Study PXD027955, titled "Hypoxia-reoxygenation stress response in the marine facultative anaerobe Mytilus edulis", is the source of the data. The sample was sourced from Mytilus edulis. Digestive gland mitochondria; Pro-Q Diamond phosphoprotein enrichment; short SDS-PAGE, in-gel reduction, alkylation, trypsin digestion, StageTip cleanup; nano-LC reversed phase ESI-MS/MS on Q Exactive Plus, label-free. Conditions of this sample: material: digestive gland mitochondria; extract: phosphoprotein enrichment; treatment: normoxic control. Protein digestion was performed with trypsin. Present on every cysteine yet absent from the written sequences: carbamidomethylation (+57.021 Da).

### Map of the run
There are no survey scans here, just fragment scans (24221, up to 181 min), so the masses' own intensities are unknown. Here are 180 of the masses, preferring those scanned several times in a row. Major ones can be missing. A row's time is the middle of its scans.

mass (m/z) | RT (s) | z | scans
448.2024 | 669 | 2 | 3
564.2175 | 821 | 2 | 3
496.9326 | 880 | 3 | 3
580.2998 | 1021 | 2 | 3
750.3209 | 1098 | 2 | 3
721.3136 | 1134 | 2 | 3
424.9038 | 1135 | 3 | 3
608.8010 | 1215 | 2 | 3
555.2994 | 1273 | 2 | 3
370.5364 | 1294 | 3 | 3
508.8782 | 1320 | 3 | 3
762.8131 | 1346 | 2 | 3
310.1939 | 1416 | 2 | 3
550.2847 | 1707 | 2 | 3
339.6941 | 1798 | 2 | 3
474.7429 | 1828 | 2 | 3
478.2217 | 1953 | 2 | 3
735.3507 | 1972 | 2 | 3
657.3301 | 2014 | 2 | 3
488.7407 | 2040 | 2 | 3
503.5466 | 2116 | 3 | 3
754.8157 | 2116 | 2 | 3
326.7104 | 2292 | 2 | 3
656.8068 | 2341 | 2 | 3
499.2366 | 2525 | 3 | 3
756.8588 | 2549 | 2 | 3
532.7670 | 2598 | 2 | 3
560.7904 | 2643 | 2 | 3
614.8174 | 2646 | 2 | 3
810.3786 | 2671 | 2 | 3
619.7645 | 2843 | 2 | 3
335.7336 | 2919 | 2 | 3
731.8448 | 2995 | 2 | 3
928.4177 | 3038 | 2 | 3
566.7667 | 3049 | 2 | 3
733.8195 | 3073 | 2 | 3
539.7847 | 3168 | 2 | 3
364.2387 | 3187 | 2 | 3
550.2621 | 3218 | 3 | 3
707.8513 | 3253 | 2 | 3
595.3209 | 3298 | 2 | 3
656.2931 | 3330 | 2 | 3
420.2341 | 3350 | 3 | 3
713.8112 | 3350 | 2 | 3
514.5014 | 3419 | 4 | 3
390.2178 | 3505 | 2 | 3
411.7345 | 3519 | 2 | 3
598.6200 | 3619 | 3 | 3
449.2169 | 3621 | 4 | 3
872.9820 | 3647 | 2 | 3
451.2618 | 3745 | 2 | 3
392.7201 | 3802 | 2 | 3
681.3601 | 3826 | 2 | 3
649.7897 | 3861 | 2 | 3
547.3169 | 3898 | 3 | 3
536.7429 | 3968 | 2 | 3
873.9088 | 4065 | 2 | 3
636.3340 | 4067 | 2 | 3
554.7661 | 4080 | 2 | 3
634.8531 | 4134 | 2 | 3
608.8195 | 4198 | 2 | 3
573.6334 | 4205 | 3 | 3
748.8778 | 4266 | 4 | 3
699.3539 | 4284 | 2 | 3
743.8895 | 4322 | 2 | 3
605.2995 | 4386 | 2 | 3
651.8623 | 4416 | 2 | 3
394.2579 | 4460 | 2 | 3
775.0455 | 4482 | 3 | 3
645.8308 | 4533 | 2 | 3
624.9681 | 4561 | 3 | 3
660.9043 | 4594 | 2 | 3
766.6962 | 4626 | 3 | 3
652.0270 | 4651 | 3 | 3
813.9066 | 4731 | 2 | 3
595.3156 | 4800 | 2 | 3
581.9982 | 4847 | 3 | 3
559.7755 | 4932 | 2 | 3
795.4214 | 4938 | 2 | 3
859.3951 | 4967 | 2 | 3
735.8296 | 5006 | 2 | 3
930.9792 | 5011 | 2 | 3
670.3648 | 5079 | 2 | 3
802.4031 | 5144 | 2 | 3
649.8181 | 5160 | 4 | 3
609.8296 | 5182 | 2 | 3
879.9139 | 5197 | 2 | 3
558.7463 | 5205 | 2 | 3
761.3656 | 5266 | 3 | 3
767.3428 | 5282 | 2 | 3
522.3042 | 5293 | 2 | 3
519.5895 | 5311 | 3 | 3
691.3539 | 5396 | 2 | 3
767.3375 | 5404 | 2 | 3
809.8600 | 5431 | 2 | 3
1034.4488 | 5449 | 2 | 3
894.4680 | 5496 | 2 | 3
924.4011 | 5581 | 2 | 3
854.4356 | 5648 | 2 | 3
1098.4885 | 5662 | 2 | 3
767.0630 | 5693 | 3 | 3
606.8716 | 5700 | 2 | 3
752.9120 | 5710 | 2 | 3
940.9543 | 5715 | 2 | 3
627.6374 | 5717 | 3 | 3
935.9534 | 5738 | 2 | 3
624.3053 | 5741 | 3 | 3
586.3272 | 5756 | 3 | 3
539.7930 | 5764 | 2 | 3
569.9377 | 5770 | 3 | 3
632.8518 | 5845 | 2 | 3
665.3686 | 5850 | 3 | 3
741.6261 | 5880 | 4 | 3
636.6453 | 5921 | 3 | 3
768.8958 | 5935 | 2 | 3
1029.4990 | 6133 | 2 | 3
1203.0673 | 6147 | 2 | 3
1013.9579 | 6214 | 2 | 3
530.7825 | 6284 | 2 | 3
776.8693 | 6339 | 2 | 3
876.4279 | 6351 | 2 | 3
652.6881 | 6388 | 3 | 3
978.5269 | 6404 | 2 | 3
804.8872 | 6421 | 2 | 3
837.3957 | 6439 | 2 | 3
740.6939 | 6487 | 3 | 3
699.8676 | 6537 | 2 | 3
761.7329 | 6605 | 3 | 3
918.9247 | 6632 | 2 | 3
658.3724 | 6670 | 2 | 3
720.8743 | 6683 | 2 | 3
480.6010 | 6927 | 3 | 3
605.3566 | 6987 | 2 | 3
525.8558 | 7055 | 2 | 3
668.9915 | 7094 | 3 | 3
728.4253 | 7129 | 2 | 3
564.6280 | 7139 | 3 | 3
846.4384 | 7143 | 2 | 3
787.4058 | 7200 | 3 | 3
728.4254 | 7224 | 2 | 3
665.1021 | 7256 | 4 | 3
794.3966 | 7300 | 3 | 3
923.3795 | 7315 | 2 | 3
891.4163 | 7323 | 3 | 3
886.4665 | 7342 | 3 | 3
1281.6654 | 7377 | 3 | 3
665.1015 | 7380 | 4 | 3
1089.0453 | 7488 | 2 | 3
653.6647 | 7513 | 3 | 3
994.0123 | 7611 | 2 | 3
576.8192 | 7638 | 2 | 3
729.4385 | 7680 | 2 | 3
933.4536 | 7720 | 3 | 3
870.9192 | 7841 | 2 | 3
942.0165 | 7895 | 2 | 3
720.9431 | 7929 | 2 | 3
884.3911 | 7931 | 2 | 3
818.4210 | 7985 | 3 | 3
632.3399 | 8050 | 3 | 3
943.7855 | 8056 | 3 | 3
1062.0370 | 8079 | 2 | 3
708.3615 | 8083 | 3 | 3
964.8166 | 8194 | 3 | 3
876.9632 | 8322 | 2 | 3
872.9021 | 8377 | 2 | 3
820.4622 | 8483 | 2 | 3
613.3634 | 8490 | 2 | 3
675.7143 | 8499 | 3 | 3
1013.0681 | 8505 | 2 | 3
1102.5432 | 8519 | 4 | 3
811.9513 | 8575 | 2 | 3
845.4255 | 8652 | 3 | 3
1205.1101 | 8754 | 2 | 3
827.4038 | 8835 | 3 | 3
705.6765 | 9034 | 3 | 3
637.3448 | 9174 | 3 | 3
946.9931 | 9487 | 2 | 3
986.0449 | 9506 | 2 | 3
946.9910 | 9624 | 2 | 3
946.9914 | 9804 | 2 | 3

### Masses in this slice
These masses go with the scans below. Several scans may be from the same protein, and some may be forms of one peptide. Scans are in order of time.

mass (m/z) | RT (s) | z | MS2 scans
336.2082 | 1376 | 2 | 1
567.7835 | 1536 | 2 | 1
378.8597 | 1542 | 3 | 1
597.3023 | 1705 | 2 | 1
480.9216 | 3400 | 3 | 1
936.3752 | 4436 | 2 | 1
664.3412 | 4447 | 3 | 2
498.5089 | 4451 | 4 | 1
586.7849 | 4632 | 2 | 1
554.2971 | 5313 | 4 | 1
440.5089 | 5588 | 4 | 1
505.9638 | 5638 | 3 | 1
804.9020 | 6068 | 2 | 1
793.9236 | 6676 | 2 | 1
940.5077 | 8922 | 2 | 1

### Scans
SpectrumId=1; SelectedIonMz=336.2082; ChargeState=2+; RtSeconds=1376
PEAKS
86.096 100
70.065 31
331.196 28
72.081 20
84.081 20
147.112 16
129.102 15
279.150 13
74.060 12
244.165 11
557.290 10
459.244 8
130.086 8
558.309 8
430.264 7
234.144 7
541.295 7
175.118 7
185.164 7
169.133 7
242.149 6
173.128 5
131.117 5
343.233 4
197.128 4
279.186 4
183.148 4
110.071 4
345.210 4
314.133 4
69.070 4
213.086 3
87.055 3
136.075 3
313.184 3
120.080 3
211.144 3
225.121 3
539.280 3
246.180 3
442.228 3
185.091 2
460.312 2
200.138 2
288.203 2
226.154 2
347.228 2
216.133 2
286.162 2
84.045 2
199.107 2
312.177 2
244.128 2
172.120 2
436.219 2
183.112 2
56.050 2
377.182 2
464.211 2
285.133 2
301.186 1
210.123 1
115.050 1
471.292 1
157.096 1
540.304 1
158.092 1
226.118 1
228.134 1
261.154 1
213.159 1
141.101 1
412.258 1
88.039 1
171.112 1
Matched peaks:
147.112  y1 +K
234.144  y2 +S
347.228  y3 +L
460.312  y4 +L
279.186  y5 2+ +P
115.050  b2 +GG
129.102  y1-H2O
130.086  y1-NH3
216.133  y2-H2O
87.055  a2
70.065  immonium P
84.081  immonium K-NH3
86.096  immonium L/I
Possible sequences:
- GGPLLSK (0.70)
- GGPILSK (0.10)
- none of these (0.20)
These differ only by I and L, which have the same mass.

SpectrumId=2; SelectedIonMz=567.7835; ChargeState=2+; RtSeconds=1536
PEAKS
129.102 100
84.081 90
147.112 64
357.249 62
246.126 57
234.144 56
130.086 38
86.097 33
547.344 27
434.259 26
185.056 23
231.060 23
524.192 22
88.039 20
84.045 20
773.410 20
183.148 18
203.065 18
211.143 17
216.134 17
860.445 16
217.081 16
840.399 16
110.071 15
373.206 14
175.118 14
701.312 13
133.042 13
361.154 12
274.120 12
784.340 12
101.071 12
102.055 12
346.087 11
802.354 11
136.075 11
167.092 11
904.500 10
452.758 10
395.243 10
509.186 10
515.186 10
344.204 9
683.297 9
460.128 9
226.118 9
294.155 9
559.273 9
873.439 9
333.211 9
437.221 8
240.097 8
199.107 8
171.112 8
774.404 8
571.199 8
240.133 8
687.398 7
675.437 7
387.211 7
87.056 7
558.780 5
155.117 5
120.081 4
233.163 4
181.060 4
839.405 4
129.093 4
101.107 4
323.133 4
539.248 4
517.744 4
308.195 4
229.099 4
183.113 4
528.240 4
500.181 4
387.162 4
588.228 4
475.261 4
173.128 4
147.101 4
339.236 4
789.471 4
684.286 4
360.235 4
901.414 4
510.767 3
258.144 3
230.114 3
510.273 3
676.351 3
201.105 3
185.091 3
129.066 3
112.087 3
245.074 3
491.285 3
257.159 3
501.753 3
Matched peaks:
147.112  y1 +K
234.144  y2 +S
333.211  y3 +V
434.259  y4 +T
547.344  y5 +L
675.437  y6 +K
789.471  y7 +N
395.243  y7 2+
904.500  y8 +D
452.758  y8 2+
510.273  y9 2+ +D
231.060  b2 +DD
346.087  b3 +D
460.128  b4 +N
588.228  b5 +K
701.312  b6 +L
802.354  b7 +T
901.414  b8 +V
129.102  y1-H2O
130.086  y1-NH3
216.134  y2-H2O
501.753  y9-NH3 2+
571.199  b5-NH3
683.297  b6-H2O
684.286  b6-NH3
784.340  b7-H2O
88.039  a1
203.065  a2
558.780  precursor-H2O 2+
559.273  precursor-NH3 2+
84.081  immonium K-NH3
86.097  immonium L/I
87.056  immonium N
101.107  immonium K
Possible sequences:
- DDDNKLTVSK (0.99)

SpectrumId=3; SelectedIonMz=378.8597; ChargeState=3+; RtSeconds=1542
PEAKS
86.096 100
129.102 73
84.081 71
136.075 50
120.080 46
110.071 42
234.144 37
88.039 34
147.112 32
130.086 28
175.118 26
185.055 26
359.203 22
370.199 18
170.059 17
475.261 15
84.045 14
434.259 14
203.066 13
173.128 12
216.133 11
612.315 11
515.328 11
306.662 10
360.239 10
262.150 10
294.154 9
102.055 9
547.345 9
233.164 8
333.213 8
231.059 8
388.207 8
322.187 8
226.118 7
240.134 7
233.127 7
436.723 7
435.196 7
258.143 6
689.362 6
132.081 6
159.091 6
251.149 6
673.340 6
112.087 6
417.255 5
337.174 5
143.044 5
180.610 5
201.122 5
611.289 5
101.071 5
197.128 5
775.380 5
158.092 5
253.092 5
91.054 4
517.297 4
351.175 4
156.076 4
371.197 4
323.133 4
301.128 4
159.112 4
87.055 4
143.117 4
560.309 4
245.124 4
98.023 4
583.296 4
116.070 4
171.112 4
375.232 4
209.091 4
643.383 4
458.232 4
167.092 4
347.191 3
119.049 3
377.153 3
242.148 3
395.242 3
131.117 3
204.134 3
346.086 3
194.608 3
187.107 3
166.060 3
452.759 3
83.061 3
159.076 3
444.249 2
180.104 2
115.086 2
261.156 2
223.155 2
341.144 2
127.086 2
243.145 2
Same neutral mass as scan 2, in a different charge state and at about the same time. Shared peaks include that scan's b3, y1, y2, y3, y4, y5, y7 2+ and y8 2+.
Matched peaks:
147.112  y1 +K
234.144  y2 +S
333.213  y3 +V
434.259  y4 +T
547.345  y5 +L
395.242  y7 2+ +NK
452.759  y8 2+ +D
231.059  b2 +DD
346.086  b3 +D
129.102  y1-H2O
130.086  y1-NH3
216.133  y2-H2O
444.249  y8-NH3 2+
88.039  a1
203.066  a2
84.081  immonium K-NH3
86.096  immonium L/I
87.055  immonium N
Possible sequences:
- DDDNKLTVSK (0.99)
Probably mixed in: HIHVEGIAEK [z=3] - b2 251.149, y3 347.191, b3 388.207, y5 517.297, b6 673.340

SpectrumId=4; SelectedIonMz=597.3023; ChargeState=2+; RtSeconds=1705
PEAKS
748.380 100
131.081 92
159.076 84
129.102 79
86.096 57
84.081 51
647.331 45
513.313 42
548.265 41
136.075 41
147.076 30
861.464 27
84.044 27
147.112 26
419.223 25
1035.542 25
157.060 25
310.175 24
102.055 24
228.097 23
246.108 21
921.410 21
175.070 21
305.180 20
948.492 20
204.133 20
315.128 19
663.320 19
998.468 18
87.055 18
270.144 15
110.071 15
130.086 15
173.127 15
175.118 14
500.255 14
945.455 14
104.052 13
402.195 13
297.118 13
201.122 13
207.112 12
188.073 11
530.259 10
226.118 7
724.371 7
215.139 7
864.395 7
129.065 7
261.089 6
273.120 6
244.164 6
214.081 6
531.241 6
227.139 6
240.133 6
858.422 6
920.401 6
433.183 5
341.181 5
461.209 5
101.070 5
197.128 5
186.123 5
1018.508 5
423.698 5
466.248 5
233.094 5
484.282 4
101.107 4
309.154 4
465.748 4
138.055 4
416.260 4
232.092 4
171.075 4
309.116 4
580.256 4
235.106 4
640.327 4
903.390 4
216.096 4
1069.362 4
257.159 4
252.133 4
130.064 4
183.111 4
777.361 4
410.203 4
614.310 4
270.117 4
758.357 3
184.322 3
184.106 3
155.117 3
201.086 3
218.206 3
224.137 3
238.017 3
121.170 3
Matched peaks:
147.112  y1 +K
204.133  y2 +G
305.180  y3 +T
419.223  y4 +N
548.265  y5 +E
647.331  y6 +V
748.380  y7 +T
861.464  y8 +L
948.492  y9 +S
159.076  b2 +SA
246.108  b3 +S
129.102  y1-H2O
130.086  y1-NH3
186.123  y2-H2O
402.195  y4-NH3
530.259  y5-H2O
531.241  y5-NH3
465.748  y9-H2O 2+
1018.508  y10-NH3
228.097  b3-H2O
315.128  b4-H2O
131.081  a2
147.076  internal-SS-CO
157.060  internal-SS-H2O
173.127  internal-SL-CO
175.070  internal-SS
183.111  internal-SL-H2O
197.128  internal-LT-H2O
201.122  internal-SL
215.139  internal-LT
216.096  internal-NT
273.120  internal-NTG
84.044  immonium E-H2O
84.081  immonium K-NH3
86.096  immonium L/I
87.055  immonium N
101.107  immonium K
102.055  immonium E
466.248  y9-H2O 2+ isotope
Possible sequences:
- SASSLTVENTGK (0.99)

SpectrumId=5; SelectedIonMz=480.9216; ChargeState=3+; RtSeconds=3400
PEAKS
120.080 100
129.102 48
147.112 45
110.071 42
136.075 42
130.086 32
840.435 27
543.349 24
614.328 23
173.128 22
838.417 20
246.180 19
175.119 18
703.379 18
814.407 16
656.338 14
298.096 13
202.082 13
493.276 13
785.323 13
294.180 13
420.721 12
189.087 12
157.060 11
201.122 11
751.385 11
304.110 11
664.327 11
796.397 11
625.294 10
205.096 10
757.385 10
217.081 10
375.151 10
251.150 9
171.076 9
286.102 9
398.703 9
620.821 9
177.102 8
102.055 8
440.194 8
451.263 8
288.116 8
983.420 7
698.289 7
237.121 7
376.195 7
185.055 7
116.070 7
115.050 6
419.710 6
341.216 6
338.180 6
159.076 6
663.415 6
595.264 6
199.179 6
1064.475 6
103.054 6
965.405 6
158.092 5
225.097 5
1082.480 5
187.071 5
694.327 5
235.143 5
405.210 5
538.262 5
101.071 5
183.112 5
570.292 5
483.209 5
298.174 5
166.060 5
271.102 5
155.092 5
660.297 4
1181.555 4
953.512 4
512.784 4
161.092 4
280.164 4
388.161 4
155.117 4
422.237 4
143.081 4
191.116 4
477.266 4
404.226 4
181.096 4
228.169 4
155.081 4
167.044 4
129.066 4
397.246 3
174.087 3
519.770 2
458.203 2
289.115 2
Matched peaks:
147.112  y1 +K
246.180  y2 +V
173.128  y3 2+ +V
543.349  y5 +PT
703.379  y6 +C
840.435  y7 +H
420.721  y7 2+
953.512  y8 +L
477.266  y8 2+
512.784  y9 2+ +A
570.292  y10 2+ +D
620.821  y11 2+ +T
664.327  y12 2+ +S
201.122  b2 +IS
129.102  y1-H2O
130.086  y1-NH3
228.169  y2-H2O
183.112  b2-H2O
280.164  internal-PTV-H2O
286.102  internal-STD-H2O
288.116  internal-TDA
298.174  internal-PTV
304.110  internal-STD
375.151  internal-STDA
397.246  internal-PTVV
458.203  internal-CPTV
110.071  immonium H
Possible sequences:
- ISTDALHCPTVVK (0.99)

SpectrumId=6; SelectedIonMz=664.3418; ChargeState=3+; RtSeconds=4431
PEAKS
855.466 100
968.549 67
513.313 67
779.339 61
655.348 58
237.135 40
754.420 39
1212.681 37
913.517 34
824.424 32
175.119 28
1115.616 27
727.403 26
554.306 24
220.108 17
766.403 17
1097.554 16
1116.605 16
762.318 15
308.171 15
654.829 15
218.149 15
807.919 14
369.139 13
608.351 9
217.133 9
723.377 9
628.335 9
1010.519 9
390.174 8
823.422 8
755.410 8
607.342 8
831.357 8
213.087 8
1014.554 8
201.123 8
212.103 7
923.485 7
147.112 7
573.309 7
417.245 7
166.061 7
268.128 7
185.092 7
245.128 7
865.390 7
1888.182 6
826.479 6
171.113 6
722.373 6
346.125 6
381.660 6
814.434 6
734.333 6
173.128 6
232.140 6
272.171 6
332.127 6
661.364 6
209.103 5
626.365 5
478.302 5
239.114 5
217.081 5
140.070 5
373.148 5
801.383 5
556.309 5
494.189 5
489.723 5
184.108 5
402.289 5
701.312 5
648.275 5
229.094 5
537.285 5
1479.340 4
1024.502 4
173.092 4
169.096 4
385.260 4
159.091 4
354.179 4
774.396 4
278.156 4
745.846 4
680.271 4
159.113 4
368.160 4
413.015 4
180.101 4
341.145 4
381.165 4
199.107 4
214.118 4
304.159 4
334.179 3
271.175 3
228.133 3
Matched peaks:
175.119  y1 +R
304.159  y2 +E
417.245  y3 +L
554.306  y4 +H
655.348  y5 +T
754.420  y6 +V
855.466  y7 +T
968.549  y8 +L
1115.616  y9 +F
1212.681  y10 +P
237.135  b2 +VH
308.171  b3 +A
779.339  b7
390.174  b7 2+
648.275  b6-NH3
762.318  b7-NH3
381.165  b7-H2O 2+
381.660  b7-NH3 2+
173.128  internal-TV-CO
184.108  internal-NP-CO
201.123  internal-TV
209.103  internal-HA
212.103  internal-NP
217.133  internal-PF-CO
229.094  internal-NN
239.114  internal-TH
245.128  internal-PF
Possible sequences:
- VHAENNNPFLTVTHLER (0.99)

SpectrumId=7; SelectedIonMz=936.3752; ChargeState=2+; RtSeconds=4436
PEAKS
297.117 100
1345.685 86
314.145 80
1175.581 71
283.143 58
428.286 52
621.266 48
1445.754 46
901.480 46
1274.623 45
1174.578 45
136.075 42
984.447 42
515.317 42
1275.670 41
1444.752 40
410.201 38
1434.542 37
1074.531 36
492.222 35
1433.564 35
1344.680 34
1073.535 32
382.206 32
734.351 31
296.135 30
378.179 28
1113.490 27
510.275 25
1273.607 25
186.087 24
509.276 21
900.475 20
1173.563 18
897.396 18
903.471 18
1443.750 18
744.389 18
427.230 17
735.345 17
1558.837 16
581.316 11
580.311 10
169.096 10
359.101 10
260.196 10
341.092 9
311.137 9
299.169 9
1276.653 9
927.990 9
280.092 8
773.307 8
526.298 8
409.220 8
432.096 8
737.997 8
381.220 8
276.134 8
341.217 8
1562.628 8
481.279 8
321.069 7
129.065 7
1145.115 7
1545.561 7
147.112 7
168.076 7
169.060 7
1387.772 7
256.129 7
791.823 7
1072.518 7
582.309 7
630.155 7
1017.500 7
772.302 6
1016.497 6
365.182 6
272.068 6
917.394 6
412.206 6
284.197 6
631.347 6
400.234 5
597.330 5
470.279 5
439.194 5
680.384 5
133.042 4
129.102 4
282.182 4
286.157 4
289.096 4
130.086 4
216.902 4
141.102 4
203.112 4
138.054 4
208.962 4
Matched peaks:
147.112  y1 +K
378.179  y3 +CA
492.222  y4 +N
621.266  y5 +E
734.351  y6 +I
897.396  y7 +Y
984.447  y8 +S
1113.490  y9 +E
1433.564  y11 +CC
311.137  b2 +YF
439.194  b3 +Q
129.102  y1-H2O
130.086  y1-NH3
772.302  y12-H2O 2+
283.143  a2
133.042  immonium C(cam)
136.075  immonium Y
Possible sequences:
- YFQCCESYIENCAK (0.99)
Probably mixed in: QGQIVAVTGDGVNDSPALK [z=2] - b2 186.087, y2 260.196, b3 314.145, b4 427.230, y4 428.286, y5 515.317, b5 526.298, b6 597.330, y7 744.389, y9 900.475, y11 1072.518, y12 1173.563

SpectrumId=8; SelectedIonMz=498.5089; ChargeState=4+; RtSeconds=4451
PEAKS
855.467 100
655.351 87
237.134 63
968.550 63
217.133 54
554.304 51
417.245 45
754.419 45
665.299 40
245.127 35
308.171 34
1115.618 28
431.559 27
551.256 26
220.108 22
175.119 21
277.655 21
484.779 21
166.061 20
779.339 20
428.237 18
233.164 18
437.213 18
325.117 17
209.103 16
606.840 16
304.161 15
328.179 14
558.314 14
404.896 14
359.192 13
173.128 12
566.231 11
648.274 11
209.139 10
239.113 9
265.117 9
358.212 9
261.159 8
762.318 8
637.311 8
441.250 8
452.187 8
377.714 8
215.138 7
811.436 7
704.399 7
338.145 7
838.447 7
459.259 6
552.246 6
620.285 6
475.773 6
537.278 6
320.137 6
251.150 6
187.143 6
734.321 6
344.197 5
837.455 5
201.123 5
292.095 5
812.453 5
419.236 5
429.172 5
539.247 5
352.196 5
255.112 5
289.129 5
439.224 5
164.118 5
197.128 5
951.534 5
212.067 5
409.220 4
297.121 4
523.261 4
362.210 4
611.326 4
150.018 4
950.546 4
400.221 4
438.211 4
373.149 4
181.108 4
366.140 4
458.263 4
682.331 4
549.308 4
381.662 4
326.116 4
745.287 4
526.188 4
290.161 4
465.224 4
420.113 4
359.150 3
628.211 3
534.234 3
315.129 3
The same neutral mass as scan 6, at another charge and at about the same time. Recurring here: that scan's y2, y3, y4, y5, y6, y7, y8 and y9.
Matched peaks:
175.119  y1 +R
304.161  y2 +E
417.245  y3 +L
554.304  y4 +H
277.655  y4 2+
655.351  y5 +T
328.179  y5 2+
754.419  y6 +V
377.714  y6 2+
855.467  y7 +T
428.237  y7 2+
968.550  y8 +L
484.779  y8 2+
1115.618  y9 +F
558.314  y9 2+
606.840  y10 2+ +P
404.896  y10 3+
237.134  b2 +VH
308.171  b3 +A
437.213  b4 +E
551.256  b5 +N
665.299  b6 +N
779.339  b7 +N
400.221  y3-NH3
537.278  y4-NH3
837.455  y7-H2O
838.447  y7-NH3
419.236  y7-H2O 2+
950.546  y8-H2O
475.773  y8-H2O 2+
549.308  y9-H2O 2+
290.161  b3-H2O
534.234  b5-NH3
648.274  b6-NH3
762.318  b7-NH3
381.662  b7-NH3 2+
209.139  a2
409.220  a4
523.261  a5
173.128  internal-TV-CO
181.108  internal-HA-CO
187.143  internal-LT-CO
197.128  internal-LT-H2O
201.123  internal-TV
209.103  internal-HA
215.138  internal-LT
217.133  internal-PF-CO
233.164  internal-FL-CO
239.113  internal-TH
245.127  internal-PF
251.150  internal-HL
261.159  internal-FL
297.121  internal-AEN-H2O
315.129  internal-AEN
320.137  internal-HAE-H2O
338.145  internal-HAE
352.196  internal-THL
358.212  internal-PFL
429.172  internal-AENN
452.187  internal-HAEN
459.259  internal-PFLT
Possible sequences:
- VHAENNNPFLTVTHLER (0.99)

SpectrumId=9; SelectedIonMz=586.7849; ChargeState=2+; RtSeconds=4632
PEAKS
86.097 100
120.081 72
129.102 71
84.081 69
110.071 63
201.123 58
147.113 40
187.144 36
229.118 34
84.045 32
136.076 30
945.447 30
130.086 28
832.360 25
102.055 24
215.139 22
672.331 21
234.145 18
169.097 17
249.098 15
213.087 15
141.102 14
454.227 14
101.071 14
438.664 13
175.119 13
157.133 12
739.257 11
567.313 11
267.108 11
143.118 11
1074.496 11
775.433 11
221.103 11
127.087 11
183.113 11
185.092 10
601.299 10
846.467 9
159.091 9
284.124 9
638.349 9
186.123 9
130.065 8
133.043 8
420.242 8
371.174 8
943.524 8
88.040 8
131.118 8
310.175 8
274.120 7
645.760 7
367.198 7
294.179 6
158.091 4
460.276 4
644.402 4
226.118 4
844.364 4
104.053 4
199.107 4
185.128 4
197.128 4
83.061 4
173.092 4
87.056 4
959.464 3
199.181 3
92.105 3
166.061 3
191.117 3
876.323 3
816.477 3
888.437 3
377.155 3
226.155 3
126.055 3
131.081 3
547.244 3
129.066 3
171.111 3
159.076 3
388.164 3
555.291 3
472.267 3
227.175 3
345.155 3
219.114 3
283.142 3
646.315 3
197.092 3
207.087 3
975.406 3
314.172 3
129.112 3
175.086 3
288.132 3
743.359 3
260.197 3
Matched peaks: none made
Possible sequences: unidentified

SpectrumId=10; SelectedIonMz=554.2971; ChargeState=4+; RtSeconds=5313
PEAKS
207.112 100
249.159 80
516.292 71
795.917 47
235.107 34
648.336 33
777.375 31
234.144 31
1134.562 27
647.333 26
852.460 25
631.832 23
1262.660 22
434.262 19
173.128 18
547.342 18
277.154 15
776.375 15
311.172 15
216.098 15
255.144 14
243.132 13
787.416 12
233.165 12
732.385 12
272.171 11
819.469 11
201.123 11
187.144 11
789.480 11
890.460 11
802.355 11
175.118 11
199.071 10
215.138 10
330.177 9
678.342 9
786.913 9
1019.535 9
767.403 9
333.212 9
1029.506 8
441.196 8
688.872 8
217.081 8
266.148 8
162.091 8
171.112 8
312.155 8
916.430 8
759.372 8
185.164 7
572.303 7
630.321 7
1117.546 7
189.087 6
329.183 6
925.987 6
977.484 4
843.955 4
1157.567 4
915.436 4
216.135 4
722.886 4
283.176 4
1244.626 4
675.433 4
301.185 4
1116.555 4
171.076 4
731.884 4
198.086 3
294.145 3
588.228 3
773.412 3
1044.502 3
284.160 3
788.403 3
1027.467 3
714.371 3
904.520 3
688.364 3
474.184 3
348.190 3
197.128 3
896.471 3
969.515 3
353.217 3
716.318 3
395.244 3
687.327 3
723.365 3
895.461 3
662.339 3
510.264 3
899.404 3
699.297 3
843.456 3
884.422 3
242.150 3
Compared with scan 3, the neutral mass is about 1079.60 Da heavier. Recurring here: scan 3's y2, y3, y4, y5 and y7 2+.
Matched peaks:
234.144  y2 +SK
333.212  y3 +V
434.262  y4 +T
547.342  y5 +L
675.433  y6 +K
789.480  y7 +N
395.244  y7 2+
904.520  y8 +D
1019.535  y9 +D
510.264  y9 2+
1134.562  y10 +D
1262.660  y11 +K
631.832  y11 2+
688.364  y12 2+ +I
731.884  y13 2+ +S
767.403  y14 2+ +A
795.917  y15 2+ +G
852.460  y16 2+ +I
925.987  y17 2+ +F
969.515  y18 2+ +S
277.154  b2 +YL
216.135  y2-H2O
1116.555  y10-H2O
1117.546  y10-NH3
1244.626  y11-H2O
722.886  y13-H2O 2+
723.365  y13-NH3 2+
786.913  y15-H2O 2+
787.416  y15-NH3 2+
843.456  y16-H2O 2+
843.955  y16-NH3 2+
249.159  a2
198.086  internal-GAS-H2O
216.098  internal-GAS
242.150  internal-IGA
329.183  internal-IGAS
348.190  internal-LSF
474.184  internal-KDDD
Possible sequences:
- YLSFIGASIKDDDNKLTVSK (0.99)

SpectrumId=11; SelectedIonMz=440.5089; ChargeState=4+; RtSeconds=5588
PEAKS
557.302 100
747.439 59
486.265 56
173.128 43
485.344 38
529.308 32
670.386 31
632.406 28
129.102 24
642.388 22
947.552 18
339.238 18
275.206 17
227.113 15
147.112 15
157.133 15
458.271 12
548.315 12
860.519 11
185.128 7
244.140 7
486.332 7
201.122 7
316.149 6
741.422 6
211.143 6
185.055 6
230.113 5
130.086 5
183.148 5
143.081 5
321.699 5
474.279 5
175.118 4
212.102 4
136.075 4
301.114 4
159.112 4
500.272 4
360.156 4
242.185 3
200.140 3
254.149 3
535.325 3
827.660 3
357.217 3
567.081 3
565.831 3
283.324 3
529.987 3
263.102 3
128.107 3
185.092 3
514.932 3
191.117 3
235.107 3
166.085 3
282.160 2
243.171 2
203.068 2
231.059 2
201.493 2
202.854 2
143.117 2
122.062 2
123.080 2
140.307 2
Matched peaks:
147.112  y1 +K
275.206  y2 +K
485.344  y4 +PL
632.406  y5 +F
747.439  y6 +D
860.519  y7 +I
947.552  y8 +S
474.279  y8 2+
244.140  b2 +SR
486.265  b4 +IE
557.302  b5 +A
670.386  b6 +L
741.422  b7 +A
129.102  y1-H2O
130.086  y1-NH3
227.113  b2-NH3
458.271  a4
529.308  a5
642.388  a6
143.081  internal-AA
157.133  internal-AL-CO
173.128  internal-SI-CO
183.148  internal-PL-CO
185.128  internal-AL
201.122  internal-SI
211.143  internal-PL
212.102  internal-AAS-H2O
230.113  internal-AAS
235.107  internal-DF-CO
242.185  internal-LK
263.102  internal-DF
316.149  internal-SID
339.238  internal-PLK
360.156  internal-DFP
Possible sequences:
- SRIEALAASIDFPLKK (0.99)

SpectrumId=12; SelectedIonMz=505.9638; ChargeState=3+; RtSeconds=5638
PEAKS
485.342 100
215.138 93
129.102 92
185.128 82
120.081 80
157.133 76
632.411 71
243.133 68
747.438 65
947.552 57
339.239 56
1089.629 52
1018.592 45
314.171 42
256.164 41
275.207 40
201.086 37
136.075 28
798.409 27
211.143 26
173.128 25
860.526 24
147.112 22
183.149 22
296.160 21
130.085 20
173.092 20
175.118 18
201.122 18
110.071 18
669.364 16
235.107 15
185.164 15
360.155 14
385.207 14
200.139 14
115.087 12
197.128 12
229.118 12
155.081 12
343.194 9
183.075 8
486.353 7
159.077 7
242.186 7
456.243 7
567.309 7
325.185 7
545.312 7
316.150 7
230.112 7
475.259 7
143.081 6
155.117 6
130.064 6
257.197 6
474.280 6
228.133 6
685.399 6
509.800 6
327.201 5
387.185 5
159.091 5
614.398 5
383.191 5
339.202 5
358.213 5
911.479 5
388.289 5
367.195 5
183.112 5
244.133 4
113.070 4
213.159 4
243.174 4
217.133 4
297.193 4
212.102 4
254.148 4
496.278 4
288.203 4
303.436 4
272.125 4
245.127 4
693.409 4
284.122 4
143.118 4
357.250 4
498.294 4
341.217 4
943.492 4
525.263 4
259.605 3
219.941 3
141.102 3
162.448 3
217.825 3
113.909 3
Compared with scan 11, this peptide measures about 243.14 Da lighter. Recurring here: scan 11's y1, y2, y4, y5, y6, y7, y8 and y8 2+. Shifted by that mass: that scan's b4 to 243.133 (b2 here), b5 to 314.171 (b3 here), b7 to 498.294 (b5 here).
Matched peaks:
147.112  y1 +K
275.207  y2 +K
388.289  y3 +L
485.342  y4 +P
243.174  y4 2+
632.411  y5 +F
747.438  y6 +D
860.526  y7 +I
947.552  y8 +S
474.280  y8 2+
1018.592  y9 +A
509.800  y9 2+
1089.629  y10 +A
545.312  y10 2+
243.133  b2 +IE
314.171  b3 +A
498.294  b5 +LA
129.102  y1-H2O
130.085  y1-NH3
257.197  y2-H2O
296.160  b3-H2O
215.138  a2
115.087  internal-AA-CO
143.081  internal-AA
157.133  internal-AL-CO
159.077  internal-AS
173.092  internal-EA-CO
173.128  internal-SI-CO
183.075  internal-EA-H2O
183.112  internal-SI-H2O
183.149  internal-PL-CO
185.128  internal-AL
201.086  internal-EA
201.122  internal-SI
211.143  internal-PL
212.102  internal-AAS-H2O
217.133  internal-FP-CO
229.118  internal-ID
230.112  internal-AAS
242.186  internal-LK
245.127  internal-FP
256.164  internal-ALA
316.150  internal-SID
327.201  internal-ALAA
339.239  internal-PLK
343.194  internal-LAAS
358.213  internal-FPL
360.155  internal-DFP
385.207  internal-EALA
387.185  internal-ASID
120.081  immonium F
Possible sequences:
- IEALAASIDFPLKK (0.99)

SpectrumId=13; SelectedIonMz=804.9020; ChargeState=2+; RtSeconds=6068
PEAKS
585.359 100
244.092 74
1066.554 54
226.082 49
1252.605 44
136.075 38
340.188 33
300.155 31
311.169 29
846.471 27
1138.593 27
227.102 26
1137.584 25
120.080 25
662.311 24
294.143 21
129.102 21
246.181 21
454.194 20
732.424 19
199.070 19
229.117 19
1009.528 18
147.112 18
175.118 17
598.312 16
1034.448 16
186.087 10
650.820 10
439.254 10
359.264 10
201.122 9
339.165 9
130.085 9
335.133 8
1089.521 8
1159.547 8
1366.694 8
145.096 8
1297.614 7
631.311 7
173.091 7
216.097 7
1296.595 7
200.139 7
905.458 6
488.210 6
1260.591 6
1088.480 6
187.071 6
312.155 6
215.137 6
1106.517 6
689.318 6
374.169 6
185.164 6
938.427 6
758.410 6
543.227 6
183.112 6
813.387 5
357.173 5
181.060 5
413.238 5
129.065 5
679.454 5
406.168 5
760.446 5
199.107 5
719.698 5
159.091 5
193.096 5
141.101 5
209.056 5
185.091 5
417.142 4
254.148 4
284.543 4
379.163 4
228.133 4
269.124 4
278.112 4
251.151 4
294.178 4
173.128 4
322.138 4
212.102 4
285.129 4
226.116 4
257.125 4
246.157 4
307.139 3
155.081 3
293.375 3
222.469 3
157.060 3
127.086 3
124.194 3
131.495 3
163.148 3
Matched peaks:
147.112  y1 +K
246.181  y2 +V
359.264  y3 +I
585.359  y5 +PE
732.424  y6 +F
846.471  y7 +N
1009.528  y8 +Y
1066.554  y9 +G
1137.584  y10 +A
1252.605  y11 +D
244.092  b2 +EN
357.173  b3 +I
129.102  y1-H2O
130.085  y1-NH3
226.082  b2-H2O
339.165  b3-H2O
454.194  b4-H2O
216.097  a2
129.065  internal-AG
187.071  internal-DA
199.107  internal-PE-CO
200.139  internal-NI-CO
201.122  internal-ID-CO
227.102  internal-PE
228.133  internal-NI
229.117  internal-ID
278.112  internal-YN
300.155  internal-IDA
335.133  internal-GYN
340.188  internal-PEI
374.169  internal-FPE
406.168  internal-AGYN
439.254  internal-PEIV
488.210  internal-NFPE
120.080  immonium F
136.075  immonium Y
1138.593  y10 isotope
Possible sequences:
- ENIDAGYNFPEIVK (0.99)

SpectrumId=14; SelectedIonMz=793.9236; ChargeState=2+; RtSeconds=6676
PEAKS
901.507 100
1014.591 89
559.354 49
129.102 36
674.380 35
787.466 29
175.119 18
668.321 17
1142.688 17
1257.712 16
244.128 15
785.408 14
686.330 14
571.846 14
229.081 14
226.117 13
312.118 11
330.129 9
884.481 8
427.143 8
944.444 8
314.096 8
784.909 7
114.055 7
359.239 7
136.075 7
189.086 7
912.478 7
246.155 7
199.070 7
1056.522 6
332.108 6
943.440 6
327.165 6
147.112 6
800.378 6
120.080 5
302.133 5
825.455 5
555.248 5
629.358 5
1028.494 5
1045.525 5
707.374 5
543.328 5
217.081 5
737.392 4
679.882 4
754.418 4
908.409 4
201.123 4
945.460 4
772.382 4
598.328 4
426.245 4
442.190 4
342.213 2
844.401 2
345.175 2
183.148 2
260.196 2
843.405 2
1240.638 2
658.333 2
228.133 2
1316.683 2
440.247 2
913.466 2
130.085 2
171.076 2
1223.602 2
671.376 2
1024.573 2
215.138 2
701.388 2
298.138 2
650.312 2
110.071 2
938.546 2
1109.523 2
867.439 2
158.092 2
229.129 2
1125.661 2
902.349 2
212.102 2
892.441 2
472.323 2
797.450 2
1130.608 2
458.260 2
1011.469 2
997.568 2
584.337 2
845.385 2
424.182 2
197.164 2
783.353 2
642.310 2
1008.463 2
Matched peaks:
175.119  y1 +R
246.155  y2 +A
359.239  y3 +I
472.323  y4 +I
559.354  y5 +S
674.380  y6 +D
787.466  y7 +I
901.507  y8 +N
1014.591  y9 +L
1142.688  y10 +K
571.846  y10 2+
1257.712  y11 +D
629.358  y11 2+
679.882  y12 2+ +T
737.392  y13 2+ +D
114.055  b1 +(ac)-A
229.081  b2 +D
330.129  b3 +T
686.330  b6 +DKL
800.378  b7 +N
913.466  b8 +I
1028.494  b9 +D
158.092  y1-NH3
229.129  y2-NH3
342.213  y3-NH3
884.481  y8-NH3
997.568  y9-NH3
1125.661  y10-NH3
671.376  y12-NH3 2+
312.118  b3-H2O
427.143  b4-H2O
668.321  b6-H2O
783.353  b7-NH3
1011.469  b9-NH3
302.133  a3
772.382  a7
784.909  precursor-H2O 2+
785.408  precursor-NH3 2+
189.086  internal-DT-CO
199.070  internal-DT-H2O
201.123  internal-SI
217.081  internal-DT
228.133  internal-LN
244.128  internal-DK
314.096  internal-DTD-H2O
327.165  internal-TDK-H2O
332.108  internal-DTD
345.175  internal-TDK
458.260  internal-TDKL
Possible sequences:
- (ac)-ADTDKLNIDSIIAR (0.99)

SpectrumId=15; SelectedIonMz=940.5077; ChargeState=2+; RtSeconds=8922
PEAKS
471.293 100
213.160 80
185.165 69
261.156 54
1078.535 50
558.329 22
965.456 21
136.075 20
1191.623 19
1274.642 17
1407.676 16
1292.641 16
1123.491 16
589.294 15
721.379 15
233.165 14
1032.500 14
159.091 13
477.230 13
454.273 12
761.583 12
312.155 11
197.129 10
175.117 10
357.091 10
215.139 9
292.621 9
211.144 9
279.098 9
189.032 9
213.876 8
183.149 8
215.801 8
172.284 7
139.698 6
Matched peaks:
261.156  y2 +NK
471.293  y4 +PL
558.329  y5 +S
721.379  y6 +Y
965.456  y8 +ED
1078.535  y9 +L
1191.623  y10 +L
1407.676  y12 +DT
213.160  b2 +IV
454.273  y4-NH3
1274.642  y11-H2O
185.165  a2
183.149  internal-PL-CO
197.129  internal-TL-H2O
211.144  internal-PL
215.139  internal-TL
279.098  internal-DY
477.230  internal-LFDT
136.075  immonium Y
Possible sequences:
- IVLFDTLLEDYSPLNK (0.99)

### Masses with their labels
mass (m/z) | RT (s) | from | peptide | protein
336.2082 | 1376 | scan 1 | GGPLLSK (uncertain) | Mitochondria-eating protein (A0A8S3SQH1), if the peptide is right
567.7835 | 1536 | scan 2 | DDDNKLTVSK | Dolichyl-diphosphooligosaccharide--protein glycosyltransferase subunit 1 (A0A8S3R481)
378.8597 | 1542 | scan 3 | DDDNKLTVSK | Dolichyl-diphosphooligosaccharide--protein glycosyltransferase subunit 1 (A0A8S3R481)
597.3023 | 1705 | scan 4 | SASSLTVENTGK | Dolichyl-diphosphooligosaccharide--protein glycosyltransferase subunit 1 (A0A8S3R481)
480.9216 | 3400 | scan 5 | ISTDALHCPTVVK | Mitochondria-eating protein (A0A8S3SQH1)
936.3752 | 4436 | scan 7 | YFQCCESYIENCAK | Mitochondria-eating protein (A0A8S3SQH1)
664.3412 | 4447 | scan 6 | VHAENNNPFLTVTHLER | Dolichyl-diphosphooligosaccharide--protein glycosyltransferase subunit 1 (A0A8S3R481)
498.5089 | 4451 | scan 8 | VHAENNNPFLTVTHLER | Dolichyl-diphosphooligosaccharide--protein glycosyltransferase subunit 1 (A0A8S3R481)
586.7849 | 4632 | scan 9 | unknown | -
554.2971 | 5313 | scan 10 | YLSFIGASIKDDDNKLTVSK | Dolichyl-diphosphooligosaccharide--protein glycosyltransferase subunit 1 (A0A8S3R481)
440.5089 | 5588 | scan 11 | SRIEALAASIDFPLKK | CAAX prenyl protease (A0A8S3TYI6)
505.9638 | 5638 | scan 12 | IEALAASIDFPLKK | CAAX prenyl protease (A0A8S3TYI6)
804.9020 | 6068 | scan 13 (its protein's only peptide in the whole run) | ENIDAGYNFPEIVK | E3.2.1.14 (A0A8S3R0B3) (rests on one peptide)
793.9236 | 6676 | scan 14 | (ac)-ADTDKLNIDSIIAR | Serine/threonine-protein phosphatase (A0A8S3SAV1)
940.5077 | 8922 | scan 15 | IVLFDTLLEDYSPLNK | CAAX prenyl protease (A0A8S3TYI6)

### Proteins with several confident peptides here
- Scans 2, 3, 4, 6, 8 and 10: 4 peptides of Dolichyl-diphosphooligosaccharide--protein glycosyltransferase subunit 1 (MEDL_18296, A0A8S3R481). These scans cover residues 604-615, 632-651 and 752-768 of its 1088 residues.
- Scans 5 and 7: 2 peptides of Mitochondria-eating protein (MEDL_34499, A0A8S3SQH1). These scans cover residues 306-332 of its 398 residues. Scan 1 may belong here too.
- Scans 11, 12 and 15: 3 peptides of CAAX prenyl protease (MEDL_49156, A0A8S3TYI6). These scans cover residues 225-240 and 266-281 of its 477 residues.